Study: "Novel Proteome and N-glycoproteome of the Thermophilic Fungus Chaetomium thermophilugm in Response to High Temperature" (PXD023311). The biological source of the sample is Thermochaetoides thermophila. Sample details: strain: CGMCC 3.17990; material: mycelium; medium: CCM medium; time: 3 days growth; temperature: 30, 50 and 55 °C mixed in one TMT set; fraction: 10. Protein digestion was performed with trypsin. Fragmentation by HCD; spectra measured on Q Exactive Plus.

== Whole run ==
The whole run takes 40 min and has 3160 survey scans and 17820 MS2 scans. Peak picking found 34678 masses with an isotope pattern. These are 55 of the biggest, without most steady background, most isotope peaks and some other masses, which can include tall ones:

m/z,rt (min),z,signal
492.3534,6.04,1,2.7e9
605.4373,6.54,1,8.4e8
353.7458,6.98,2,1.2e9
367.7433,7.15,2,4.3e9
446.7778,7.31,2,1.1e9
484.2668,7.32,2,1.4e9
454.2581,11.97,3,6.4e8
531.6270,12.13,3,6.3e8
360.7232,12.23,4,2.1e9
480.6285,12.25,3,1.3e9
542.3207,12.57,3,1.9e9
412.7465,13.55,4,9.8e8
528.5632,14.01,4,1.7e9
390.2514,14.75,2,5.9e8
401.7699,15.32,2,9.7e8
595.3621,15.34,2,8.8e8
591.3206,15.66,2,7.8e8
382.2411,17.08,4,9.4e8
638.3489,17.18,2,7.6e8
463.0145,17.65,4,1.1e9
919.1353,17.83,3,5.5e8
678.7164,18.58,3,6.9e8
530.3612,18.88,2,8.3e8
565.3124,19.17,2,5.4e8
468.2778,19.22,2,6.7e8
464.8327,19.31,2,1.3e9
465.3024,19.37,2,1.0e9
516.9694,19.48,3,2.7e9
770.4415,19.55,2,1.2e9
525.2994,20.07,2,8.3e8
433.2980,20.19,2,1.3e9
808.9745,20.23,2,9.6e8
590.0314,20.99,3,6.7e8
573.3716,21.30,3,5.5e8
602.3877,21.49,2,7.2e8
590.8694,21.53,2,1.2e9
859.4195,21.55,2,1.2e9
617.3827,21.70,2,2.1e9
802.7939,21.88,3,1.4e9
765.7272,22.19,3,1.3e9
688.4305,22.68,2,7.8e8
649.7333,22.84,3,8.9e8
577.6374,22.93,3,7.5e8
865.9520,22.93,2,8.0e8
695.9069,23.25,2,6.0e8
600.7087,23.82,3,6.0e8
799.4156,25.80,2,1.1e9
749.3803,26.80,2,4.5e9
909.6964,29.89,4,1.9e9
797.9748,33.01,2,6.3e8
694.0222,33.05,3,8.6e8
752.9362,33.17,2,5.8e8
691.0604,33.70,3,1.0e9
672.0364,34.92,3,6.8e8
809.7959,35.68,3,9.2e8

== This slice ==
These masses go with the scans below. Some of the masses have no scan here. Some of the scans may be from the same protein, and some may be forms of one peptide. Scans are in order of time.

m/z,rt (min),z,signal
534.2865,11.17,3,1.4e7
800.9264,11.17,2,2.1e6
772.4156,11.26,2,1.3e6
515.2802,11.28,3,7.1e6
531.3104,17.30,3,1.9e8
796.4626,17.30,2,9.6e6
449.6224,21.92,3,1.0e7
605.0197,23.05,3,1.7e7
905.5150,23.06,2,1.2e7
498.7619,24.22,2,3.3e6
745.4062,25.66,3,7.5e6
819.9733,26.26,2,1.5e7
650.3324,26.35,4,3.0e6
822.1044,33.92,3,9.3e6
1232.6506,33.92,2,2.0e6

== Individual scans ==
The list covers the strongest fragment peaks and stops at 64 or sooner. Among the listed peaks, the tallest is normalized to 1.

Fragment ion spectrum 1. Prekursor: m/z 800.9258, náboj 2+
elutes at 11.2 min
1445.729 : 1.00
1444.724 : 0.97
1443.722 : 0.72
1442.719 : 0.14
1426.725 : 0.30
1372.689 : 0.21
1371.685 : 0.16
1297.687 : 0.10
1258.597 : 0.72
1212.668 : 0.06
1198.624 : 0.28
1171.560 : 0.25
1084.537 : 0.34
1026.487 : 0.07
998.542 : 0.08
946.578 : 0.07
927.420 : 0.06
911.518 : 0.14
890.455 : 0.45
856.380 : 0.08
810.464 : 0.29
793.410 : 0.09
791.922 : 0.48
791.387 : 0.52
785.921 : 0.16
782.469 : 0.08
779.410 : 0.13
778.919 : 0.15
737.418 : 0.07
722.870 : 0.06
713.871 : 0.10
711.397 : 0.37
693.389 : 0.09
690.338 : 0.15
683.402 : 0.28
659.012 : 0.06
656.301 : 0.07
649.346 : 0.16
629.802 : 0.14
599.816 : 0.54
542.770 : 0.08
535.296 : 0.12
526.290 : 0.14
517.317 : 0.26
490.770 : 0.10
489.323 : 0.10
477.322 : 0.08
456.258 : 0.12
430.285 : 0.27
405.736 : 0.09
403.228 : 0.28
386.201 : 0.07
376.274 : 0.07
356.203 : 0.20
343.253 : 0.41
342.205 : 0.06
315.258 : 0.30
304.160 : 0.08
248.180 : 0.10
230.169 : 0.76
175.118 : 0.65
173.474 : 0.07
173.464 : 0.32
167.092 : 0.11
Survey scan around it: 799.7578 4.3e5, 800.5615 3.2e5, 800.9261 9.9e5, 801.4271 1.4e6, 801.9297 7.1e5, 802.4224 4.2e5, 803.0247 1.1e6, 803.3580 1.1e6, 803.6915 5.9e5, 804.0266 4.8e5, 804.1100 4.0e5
Interpretation: (+229.16)-LSSH(+57.02)VTSAEVER - 0.90
From: mitochondrial processing peptidase (CTHT_0055060, G0SBW8, Chaetomium thermophilum)
Assignments: y1 175.118, y2 304.160, y3 403.228, y6 690.338, y7 791.387, y8 890.455, y9 1084.537, y9++ 542.770, y10 1171.560, y11 1258.597, y11++ 629.802, b1 343.253, b2 430.285, b3 517.317, b4 711.397, b5 810.464, b6 911.518, b6++ 456.258, b7 998.542, b8++ 535.296, b9 1198.624, b9++ 599.816, b10 1297.687, b10++ 649.346, b11 1426.725, b11++ 713.871, y3-NH3 386.201, b4-H2O 693.389, b7-H2O++ 490.770, b8-H2O++ 526.290, a1 315.258, a3 489.323, a4 683.402, a5 782.469, prec-H2O++ 791.922, cleaved tag 230.169

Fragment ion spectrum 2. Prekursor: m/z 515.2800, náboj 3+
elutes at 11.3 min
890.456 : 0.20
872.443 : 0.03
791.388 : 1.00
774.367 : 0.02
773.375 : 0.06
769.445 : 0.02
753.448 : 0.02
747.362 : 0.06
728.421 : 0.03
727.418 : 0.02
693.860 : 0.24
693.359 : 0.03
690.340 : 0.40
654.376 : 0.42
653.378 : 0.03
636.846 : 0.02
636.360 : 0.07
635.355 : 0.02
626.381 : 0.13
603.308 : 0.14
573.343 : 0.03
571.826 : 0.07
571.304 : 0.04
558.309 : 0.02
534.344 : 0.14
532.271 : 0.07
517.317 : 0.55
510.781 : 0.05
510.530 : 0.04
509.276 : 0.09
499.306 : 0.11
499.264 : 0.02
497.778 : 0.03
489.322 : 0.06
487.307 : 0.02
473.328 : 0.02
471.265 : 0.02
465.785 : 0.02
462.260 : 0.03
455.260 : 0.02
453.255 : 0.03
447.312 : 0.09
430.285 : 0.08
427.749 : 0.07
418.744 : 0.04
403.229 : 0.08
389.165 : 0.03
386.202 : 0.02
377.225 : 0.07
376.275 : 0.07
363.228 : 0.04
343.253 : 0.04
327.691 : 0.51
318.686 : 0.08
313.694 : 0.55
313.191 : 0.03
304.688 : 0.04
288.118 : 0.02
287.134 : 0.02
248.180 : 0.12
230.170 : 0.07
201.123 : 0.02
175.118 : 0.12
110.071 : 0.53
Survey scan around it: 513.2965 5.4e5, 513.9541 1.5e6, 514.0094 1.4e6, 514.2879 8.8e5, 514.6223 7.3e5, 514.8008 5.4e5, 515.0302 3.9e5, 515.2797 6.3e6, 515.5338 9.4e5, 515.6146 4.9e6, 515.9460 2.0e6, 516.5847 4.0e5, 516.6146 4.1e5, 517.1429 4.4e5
Compared with scan 1, the neutral mass is about 57.02 Da lighter. Recurring here: scan 1's b1, b2, b3, y1, y3, y6, y7 and y8. Moved by the same mass, divided by the ion's charge: that scan's b4 to 654.376, b5 to 753.448, b6++ to 427.749, b9++ to 571.304.
Interpretation: (+229.16)-LSSHVTSAEVER - 0.99
From: mitochondrial processing peptidase (CTHT_0055060, G0SBW8, Chaetomium thermophilum)
Assignments: y1 175.118, y3 403.229, y4 532.271, y5 603.308, y6 690.340, y7 791.388, y8 890.456, b1 343.253, b2 430.285, b3 517.317, b4 654.376, b4++ 327.691, b5 753.448, b5++ 377.225, b6++ 427.749, b7++ 471.265, b9++ 571.304, y2-NH3 287.134, y3-NH3 386.202, y7-H2O 773.375, y7-NH3 774.367, y8-H2O 872.443, b3-H2O 499.306, b4-H2O 636.360, b4-H2O++ 318.686, b6-H2O++ 418.744, b7-H2O++ 462.260, b8-H2O++ 497.778, a3 489.322, a4 626.381, prec-H2O+++ 509.276, internal-VT 201.123, internal-SAE 288.118, internal-TSAE 389.165, imm. H 110.071, cleaved tag 230.170

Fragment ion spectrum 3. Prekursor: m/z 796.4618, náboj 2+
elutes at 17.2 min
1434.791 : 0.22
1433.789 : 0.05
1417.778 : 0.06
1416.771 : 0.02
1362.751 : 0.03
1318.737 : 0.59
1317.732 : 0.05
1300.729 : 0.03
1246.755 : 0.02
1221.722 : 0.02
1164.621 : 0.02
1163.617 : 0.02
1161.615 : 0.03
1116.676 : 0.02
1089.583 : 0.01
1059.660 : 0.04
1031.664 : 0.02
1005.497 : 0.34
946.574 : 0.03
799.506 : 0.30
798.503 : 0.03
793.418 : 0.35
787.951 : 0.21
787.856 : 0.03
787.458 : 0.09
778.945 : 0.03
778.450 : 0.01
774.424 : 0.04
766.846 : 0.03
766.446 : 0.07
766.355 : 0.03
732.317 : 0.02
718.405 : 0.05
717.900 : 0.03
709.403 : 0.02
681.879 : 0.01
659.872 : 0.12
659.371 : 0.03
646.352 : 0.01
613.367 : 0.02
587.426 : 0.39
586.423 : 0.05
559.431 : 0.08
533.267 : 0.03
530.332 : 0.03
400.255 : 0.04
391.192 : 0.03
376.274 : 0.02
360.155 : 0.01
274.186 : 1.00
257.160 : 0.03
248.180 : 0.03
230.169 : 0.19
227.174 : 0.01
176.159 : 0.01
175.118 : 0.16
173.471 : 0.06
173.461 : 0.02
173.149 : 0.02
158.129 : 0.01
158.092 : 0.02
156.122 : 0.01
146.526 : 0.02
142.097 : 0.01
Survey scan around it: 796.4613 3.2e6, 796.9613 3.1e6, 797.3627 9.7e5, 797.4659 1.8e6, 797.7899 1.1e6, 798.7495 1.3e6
Interpretation: (+229.16)-K(+229.16)PDFIGSDVR - 0.99
From: mitochondrial processing peptidase (CTHT_0055060, G0SBW8, Chaetomium thermophilum)
Assignments: y1 175.118, y2 274.186, y5 533.267, y6 646.352, y7 793.418, y9 1005.497, b1 587.426, b3 799.506, b4 946.574, b5 1059.660, b5++ 530.332, b6 1116.676, b8 1318.737, b8++ 659.872, b9++ 709.403, y1-NH3 158.092, y2-NH3 257.160, b8-H2O 1300.729, a1 559.431, a5 1031.664, prec-H2O++ 787.458, prec-NH3++ 787.951, internal-PDF 360.155, cleaved tag 230.169

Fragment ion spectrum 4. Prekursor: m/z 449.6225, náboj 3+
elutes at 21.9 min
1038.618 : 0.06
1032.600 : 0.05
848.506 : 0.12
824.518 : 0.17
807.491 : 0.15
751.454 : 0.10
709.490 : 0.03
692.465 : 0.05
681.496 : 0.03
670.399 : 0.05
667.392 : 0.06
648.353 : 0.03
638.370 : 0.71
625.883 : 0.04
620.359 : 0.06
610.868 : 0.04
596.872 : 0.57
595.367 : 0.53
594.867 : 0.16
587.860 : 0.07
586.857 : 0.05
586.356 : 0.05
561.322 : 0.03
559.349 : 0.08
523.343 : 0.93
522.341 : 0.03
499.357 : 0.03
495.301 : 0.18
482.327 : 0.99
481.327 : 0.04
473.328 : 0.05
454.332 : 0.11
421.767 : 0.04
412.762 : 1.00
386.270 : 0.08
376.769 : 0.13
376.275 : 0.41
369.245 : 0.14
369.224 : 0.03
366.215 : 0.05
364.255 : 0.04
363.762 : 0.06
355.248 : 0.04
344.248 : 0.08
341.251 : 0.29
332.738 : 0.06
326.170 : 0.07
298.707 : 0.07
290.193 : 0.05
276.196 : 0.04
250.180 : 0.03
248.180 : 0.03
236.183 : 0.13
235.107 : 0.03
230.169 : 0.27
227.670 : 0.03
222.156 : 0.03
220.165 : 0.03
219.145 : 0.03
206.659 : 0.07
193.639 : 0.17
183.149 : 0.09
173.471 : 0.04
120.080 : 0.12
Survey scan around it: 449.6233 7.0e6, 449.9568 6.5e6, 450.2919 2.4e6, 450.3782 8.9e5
Interpretation: (+229.16)-RLPIDFK(+229.16) - 0.99
From: Proteasome subunit beta (CTHT_0065060, G0SG52, Chaetomium thermophilum)
Assignments: y1 376.275, y2 523.343, y3 638.370, y4 751.454, y5 848.506, b1 386.270, b1++ 193.639, b2 499.357, b2++ 250.180, b3++ 298.707, b4 709.490, b4++ 355.248, b5 824.518, b5++ 412.762, y3-H2O 620.359, b2-NH3 482.327, b3-NH3++ 290.193, b4-NH3 692.465, b5-NH3 807.491, a4 681.496, internal-PID 326.170, imm. F 120.080, cleaved tag 230.169

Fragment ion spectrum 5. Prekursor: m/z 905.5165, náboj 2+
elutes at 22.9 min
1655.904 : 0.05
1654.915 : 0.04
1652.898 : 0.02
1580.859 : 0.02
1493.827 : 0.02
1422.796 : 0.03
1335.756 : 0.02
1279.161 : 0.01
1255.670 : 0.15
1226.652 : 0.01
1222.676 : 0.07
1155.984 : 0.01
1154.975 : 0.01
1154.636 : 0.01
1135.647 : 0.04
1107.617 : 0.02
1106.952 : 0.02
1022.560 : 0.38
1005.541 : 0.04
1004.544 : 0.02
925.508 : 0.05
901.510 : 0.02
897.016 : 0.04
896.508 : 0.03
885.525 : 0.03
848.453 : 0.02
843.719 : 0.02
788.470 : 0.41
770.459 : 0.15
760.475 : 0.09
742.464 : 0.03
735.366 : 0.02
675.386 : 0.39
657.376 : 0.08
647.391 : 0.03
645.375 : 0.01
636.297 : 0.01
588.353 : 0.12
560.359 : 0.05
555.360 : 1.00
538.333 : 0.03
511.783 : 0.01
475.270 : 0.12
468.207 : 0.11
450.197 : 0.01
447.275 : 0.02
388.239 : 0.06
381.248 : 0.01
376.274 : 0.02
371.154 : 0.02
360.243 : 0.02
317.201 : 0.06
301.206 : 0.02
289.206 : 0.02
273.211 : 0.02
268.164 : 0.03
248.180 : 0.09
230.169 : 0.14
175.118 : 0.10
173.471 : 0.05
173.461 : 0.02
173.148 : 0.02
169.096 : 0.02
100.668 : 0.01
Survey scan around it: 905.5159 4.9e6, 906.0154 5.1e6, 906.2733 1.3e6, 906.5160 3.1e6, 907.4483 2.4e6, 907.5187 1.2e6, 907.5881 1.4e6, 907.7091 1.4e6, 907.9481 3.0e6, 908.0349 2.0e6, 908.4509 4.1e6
Interpretation: (+229.16)-SASLSLPPGTDPAVIR - 0.99
From: Uncharacterized protein (CTHT_0048040, G0SAW6, Chaetomium thermophilum)
Assignments: y1 175.118, y5 555.360, y9 925.508, y10 1022.560, y10++ 511.783, y11 1135.647, y12 1222.676, y13 1335.756, y14 1422.796, y15 1493.827, b1 317.201, b2 388.239, b3 475.270, b4 588.353, b5 675.386, b6 788.470, b7 885.525, b11 1255.670, y5-NH3 538.333, y10-H2O 1004.544, y10-NH3 1005.541, b5-H2O 657.376, b6-H2O 770.459, a1 289.206, a2 360.243, a3 447.275, a4 560.359, a5 647.391, a6 760.475, prec-H2O++ 896.508, internal-PA 169.096, internal-PAV 268.164, internal-PGTD 371.154, internal-PAVI 381.248, internal-PPGTD 468.207, cleaved tag 230.169, prec-H2O++ isotope 897.016

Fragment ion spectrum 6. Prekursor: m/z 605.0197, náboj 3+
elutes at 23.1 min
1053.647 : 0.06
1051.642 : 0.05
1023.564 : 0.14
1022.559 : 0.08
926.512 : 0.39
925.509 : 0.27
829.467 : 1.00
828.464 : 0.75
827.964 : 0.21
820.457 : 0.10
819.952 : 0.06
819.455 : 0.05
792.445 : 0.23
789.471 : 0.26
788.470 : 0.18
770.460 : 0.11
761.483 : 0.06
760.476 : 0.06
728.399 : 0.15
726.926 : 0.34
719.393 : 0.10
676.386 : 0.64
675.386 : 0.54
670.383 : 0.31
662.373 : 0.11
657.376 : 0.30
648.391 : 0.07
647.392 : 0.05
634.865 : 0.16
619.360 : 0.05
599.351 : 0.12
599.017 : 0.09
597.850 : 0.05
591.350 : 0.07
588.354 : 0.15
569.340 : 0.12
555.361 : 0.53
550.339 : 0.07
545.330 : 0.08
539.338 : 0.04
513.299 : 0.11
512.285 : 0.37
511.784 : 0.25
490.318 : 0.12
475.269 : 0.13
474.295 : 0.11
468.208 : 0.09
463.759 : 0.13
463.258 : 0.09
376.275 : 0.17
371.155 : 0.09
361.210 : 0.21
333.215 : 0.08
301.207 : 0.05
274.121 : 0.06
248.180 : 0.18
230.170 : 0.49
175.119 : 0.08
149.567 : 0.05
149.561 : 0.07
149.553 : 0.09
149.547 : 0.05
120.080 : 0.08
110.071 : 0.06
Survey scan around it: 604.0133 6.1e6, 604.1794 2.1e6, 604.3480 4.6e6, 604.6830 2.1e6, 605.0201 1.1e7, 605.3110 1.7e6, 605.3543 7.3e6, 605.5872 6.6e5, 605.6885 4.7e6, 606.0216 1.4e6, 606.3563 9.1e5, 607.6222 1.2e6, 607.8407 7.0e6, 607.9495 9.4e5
Interpretation: (+229.16)-SASLSLPPGTDPAVIR selected as M+3 - 0.90
From: Uncharacterized protein (CTHT_0048040, G0SAW6, Chaetomium thermophilum)
Assignments: y1 175.119, y5 555.361, y6 670.383, y9 925.509, y9++ 463.258, y10 1022.559, y10++ 511.784, b3 475.269, b4 588.354, b5 675.386, b6 788.470, b5-H2O 657.376, b6-H2O 770.460, a5 647.392, a6 760.476, internal-PGTD 371.155, internal-PPGTD 468.208, cleaved tag 230.170, y9++ isotope 463.759, y10++ isotope 512.285, a5 isotope 648.391, b5 isotope 676.386, a6 isotope 761.483, b6 isotope 789.471, y9 isotope 926.512, y10 isotope 1023.564

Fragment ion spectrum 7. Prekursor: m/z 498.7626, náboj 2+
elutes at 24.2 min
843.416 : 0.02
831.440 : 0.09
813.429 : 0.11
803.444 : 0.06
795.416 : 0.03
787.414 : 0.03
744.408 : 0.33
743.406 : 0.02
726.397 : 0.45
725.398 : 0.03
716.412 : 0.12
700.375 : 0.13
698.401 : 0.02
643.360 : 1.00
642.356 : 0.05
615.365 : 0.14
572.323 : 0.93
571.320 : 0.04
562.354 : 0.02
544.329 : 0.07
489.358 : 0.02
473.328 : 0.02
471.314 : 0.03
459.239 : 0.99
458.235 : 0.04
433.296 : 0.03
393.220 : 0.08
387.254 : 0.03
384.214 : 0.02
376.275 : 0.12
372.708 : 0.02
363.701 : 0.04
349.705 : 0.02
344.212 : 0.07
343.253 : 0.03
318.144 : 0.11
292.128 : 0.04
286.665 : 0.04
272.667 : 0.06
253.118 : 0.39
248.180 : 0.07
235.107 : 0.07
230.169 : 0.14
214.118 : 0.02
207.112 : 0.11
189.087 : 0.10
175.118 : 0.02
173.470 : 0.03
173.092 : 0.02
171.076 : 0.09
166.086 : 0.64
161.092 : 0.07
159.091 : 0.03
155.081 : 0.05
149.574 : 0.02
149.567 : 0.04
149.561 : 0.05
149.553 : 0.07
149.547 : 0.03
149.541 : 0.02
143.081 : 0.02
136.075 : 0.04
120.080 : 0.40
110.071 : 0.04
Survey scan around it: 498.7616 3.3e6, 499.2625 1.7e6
Interpretation: (+229.16)-NDLATSF - 0.99
From: mitochondrial processing peptidase (CTHT_0055060, G0SBW8, Chaetomium thermophilum)
Assignments: y1 166.086, y2 253.118, b1 344.212, b2 459.239, b3 572.323, b4 643.360, b5 744.408, b6 831.440, y2-H2O 235.107, b5-H2O 726.397, b6-H2O 813.429, a3 544.329, a4 615.365, a5 716.412, a6 803.444, internal-AT-H2O 155.081, internal-TS-CO 161.092, internal-TS-H2O 171.076, internal-AT 173.092, internal-TS 189.087, imm. F 120.080, cleaved tag 230.169

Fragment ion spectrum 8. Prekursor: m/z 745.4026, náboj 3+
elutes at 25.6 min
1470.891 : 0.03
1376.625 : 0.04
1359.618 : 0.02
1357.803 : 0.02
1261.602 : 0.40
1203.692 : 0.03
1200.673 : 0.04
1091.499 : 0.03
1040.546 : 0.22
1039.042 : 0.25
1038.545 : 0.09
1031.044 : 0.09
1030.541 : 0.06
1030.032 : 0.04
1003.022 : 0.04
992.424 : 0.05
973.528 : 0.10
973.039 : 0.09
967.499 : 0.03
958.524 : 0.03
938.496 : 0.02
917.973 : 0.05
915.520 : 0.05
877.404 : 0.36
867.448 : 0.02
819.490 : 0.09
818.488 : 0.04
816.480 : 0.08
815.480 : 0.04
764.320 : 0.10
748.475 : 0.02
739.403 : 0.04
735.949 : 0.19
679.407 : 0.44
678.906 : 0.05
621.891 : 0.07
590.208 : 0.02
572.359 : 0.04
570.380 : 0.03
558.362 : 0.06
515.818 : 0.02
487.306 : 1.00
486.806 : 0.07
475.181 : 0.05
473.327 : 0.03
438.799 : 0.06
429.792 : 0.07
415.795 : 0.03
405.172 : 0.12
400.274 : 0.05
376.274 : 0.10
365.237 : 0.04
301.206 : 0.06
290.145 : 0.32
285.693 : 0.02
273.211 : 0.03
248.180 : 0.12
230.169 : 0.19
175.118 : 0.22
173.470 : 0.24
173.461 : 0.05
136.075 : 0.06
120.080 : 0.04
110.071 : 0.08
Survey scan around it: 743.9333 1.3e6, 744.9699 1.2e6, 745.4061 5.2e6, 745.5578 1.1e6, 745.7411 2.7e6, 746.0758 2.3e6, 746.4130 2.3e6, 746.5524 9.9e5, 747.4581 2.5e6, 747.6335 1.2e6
Interpretation: (+229.16)-AVTK(+229.16)N(+0.98)GIVDLPFDDDR - 0.99
From: Proteasome subunit beta (CTHT_0065060, G0SG52, Chaetomium thermophilum)
Assignments: y1 175.118, y2 290.145, y3 405.172, y6 764.320, y7 877.404, y8 992.424, y9 1091.499, y11 1261.602, y12 1376.625, y13++ 867.448, y14++ 917.973, y15++ 967.499, b1 301.206, b2 400.274, b4++ 429.792, b5++ 487.306, b6++ 515.818, b7++ 572.359, b8++ 621.891, b9 1357.803, b9++ 679.407, b10 1470.891, b10++ 735.949, b13++ 915.520, b14++ 973.039, b15++ 1030.541, a1 273.211, a3 473.327, prec-H2O+++ 739.403, internal-PFDD 475.181, internal-PFDDD 590.208, imm. F 120.080, cleaved tag 230.169, b15++ isotope 1031.044

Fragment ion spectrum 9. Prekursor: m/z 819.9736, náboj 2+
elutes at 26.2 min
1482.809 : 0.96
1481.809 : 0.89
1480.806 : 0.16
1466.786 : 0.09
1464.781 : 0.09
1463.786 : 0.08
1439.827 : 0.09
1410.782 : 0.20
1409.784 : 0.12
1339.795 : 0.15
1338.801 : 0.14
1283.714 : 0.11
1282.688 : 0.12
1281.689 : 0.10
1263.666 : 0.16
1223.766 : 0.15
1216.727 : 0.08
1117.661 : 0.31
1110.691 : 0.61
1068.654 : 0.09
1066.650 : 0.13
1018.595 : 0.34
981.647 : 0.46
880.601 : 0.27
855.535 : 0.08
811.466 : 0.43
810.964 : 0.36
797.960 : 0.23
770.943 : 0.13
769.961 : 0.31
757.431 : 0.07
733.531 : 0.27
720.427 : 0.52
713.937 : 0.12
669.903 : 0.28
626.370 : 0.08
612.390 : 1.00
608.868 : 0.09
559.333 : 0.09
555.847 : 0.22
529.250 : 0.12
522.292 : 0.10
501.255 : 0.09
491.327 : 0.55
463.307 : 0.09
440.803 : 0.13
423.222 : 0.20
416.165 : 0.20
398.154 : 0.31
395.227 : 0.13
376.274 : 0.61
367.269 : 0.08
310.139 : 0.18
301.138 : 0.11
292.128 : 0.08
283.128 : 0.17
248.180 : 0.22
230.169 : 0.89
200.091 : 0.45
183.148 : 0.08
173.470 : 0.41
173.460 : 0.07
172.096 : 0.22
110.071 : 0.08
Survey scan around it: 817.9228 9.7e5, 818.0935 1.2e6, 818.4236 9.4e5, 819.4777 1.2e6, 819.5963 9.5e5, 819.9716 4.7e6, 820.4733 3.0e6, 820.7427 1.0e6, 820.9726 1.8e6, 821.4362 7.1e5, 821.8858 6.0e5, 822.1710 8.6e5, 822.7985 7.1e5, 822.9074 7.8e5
Interpretation: none found

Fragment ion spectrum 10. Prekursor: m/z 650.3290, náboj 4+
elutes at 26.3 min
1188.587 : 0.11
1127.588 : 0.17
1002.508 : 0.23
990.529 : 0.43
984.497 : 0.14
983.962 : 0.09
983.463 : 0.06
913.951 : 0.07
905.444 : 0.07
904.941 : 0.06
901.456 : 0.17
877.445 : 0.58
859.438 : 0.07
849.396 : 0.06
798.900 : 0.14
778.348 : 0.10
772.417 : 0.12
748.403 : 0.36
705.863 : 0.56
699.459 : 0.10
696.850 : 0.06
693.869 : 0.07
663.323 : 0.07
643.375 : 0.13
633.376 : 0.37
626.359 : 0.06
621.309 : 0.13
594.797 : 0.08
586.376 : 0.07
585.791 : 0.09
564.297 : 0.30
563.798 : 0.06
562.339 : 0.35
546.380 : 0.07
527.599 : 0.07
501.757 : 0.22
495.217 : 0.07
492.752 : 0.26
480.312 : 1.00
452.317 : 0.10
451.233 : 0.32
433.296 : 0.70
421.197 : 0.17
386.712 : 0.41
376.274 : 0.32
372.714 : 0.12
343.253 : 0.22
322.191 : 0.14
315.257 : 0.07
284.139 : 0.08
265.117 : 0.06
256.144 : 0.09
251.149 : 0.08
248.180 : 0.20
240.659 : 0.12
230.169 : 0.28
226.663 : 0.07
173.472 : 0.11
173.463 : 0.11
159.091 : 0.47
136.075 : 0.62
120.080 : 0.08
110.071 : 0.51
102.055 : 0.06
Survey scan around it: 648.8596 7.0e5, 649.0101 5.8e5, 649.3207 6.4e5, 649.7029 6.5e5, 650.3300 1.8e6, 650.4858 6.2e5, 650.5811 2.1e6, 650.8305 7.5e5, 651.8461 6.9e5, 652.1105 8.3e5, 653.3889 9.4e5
Interpretation: (+229.16)-IHYEETWPWHLEDAEGK(+229.16) - 0.99
From: Transcription initiation factor IIF subunit alpha-like protein (CTHT_0029340, G0S846, Chaetomium thermophilum)
Assignments: y1 376.274, y2 433.296, y3 562.339, y4 633.376, y5 748.403, y6 877.445, y7 990.529, y8 1127.588, y8++ 564.297, y10++ 705.863, y11++ 798.900, y13++ 913.951, b1 343.253, b2 480.312, b2++ 240.659, b3 643.375, b3++ 322.191, b4 772.417, b4++ 386.712, b5 901.456, b5++ 451.233, b6 1002.508, b6++ 501.757, b7 1188.587, b7++ 594.797, b13++ 983.463, y6-H2O 859.438, y13-H2O++ 904.941, b6-H2O 984.497, b6-H2O++ 492.752, b7-H2O++ 585.791, a1 315.257, a2 452.317, internal-HL 251.149, internal-WP-CO 256.144, internal-WP 284.139, internal-PWH 421.197, internal-HLED 495.217, internal-PWHLE 663.323, internal-PWHLED 778.348, imm. E 102.055, imm. H 110.071, imm. Y 136.075, imm. W 159.091, cleaved tag 230.169, y13-H2O++ isotope 905.444, b13++ isotope 983.962

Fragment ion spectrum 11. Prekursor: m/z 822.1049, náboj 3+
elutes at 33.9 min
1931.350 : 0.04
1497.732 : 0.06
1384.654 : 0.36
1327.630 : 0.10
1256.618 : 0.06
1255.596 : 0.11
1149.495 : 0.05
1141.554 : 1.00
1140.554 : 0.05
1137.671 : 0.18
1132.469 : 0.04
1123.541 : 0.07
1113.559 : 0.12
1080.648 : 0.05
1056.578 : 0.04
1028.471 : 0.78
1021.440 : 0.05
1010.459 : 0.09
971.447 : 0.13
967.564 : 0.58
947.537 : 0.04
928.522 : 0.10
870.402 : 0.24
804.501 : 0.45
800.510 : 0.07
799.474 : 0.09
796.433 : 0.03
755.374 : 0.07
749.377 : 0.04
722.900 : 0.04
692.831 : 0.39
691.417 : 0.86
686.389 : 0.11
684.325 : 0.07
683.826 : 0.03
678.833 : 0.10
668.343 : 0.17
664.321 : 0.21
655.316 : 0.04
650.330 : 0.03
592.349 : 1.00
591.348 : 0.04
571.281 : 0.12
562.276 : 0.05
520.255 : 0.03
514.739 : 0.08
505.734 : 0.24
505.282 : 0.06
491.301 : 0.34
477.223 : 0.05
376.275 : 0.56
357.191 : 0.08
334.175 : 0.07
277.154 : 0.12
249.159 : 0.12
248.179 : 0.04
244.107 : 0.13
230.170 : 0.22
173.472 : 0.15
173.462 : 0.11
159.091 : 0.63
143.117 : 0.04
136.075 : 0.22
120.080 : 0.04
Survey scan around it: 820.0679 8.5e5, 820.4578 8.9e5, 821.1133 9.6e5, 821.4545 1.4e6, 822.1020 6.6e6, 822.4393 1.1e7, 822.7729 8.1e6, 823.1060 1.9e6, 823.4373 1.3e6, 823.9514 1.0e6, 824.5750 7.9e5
Interpretation: (+229.16)-STSYSDTGLWGIYLVTDK(+229.16) - 0.99
From: mitochondrial processing peptidase (CTHT_0055060, G0SBW8, Chaetomium thermophilum)
Assignments: y1 376.275, y2 491.301, y3 592.349, y4 691.417, y5 804.501, y6 967.564, y7 1080.648, y8 1137.671, b3 505.282, b4 668.343, b5 755.374, b6 870.402, b7 971.447, b8 1028.471, b9 1141.554, b10 1327.630, b11 1384.654, b12 1497.732, b4-H2O 650.330, b8-H2O 1010.459, b9-H2O 1123.541, a9 1113.559, internal-WG 244.107, internal-IY-CO 249.159, internal-IY 277.154, internal-GIY 334.175, internal-GLW 357.191, internal-WGIY 520.255, imm. Y 136.075, imm. W 159.091, cleaved tag 230.170

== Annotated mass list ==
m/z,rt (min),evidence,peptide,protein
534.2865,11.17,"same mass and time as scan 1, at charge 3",(+229.16)-LSSH(+57.02)VTSAEVER,mitochondrial processing peptidase (G0SBW8)
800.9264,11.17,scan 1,(+229.16)-LSSH(+57.02)VTSAEVER,mitochondrial processing peptidase (G0SBW8)
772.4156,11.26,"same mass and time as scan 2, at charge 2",(+229.16)-LSSHVTSAEVER,mitochondrial processing peptidase (G0SBW8)
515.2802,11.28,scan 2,(+229.16)-LSSHVTSAEVER,mitochondrial processing peptidase (G0SBW8)
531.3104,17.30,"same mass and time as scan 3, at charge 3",(+229.16)-K(+229.16)PDFIGSDVR,mitochondrial processing peptidase (G0SBW8)
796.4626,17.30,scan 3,(+229.16)-K(+229.16)PDFIGSDVR,mitochondrial processing peptidase (G0SBW8)
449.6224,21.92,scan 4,(+229.16)-RLPIDFK(+229.16),Proteasome subunit beta (G0SG52)
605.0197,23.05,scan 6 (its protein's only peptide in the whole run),(+229.16)-SASLSLPPGTDPAVIR selected as M+3,Uncharacterized protein (G0SAW6) (rests on one peptide)
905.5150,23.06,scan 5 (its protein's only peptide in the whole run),(+229.16)-SASLSLPPGTDPAVIR,Uncharacterized protein (G0SAW6) (rests on one peptide)
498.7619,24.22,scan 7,(+229.16)-NDLATSF,mitochondrial processing peptidase (G0SBW8)
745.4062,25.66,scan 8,(+229.16)-AVTK(+229.16)N(+0.98)GIVDLPFDDDR,Proteasome subunit beta (G0SG52)
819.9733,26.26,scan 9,no label,-
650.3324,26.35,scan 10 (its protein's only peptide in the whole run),(+229.16)-IHYEETWPWHLEDAEGK(+229.16),Transcription initiation factor IIF subunit alpha-like protein (G0S846) (rests on one peptide)
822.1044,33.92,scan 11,(+229.16)-STSYSDTGLWGIYLVTDK(+229.16),mitochondrial processing peptidase (G0SBW8)
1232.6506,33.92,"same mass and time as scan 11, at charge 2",(+229.16)-STSYSDTGLWGIYLVTDK(+229.16),mitochondrial processing peptidase (G0SBW8)

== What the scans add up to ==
- Scans 1, 2, 3, 7 and 11: 4 peptides of mitochondrial processing peptidase (CTHT_0055060, G0SBW8, Chaetomium thermophilum). These scans cover residues 300-309, 368-374, 378-395 and 413-424 of its 513 residues.
- Scans 4 and 8: 2 peptides of Proteasome subunit beta (CTHT_0065060, G0SG52, Chaetomium thermophilum). These scans cover residues 150-156 and 162-177 of its 256 residues.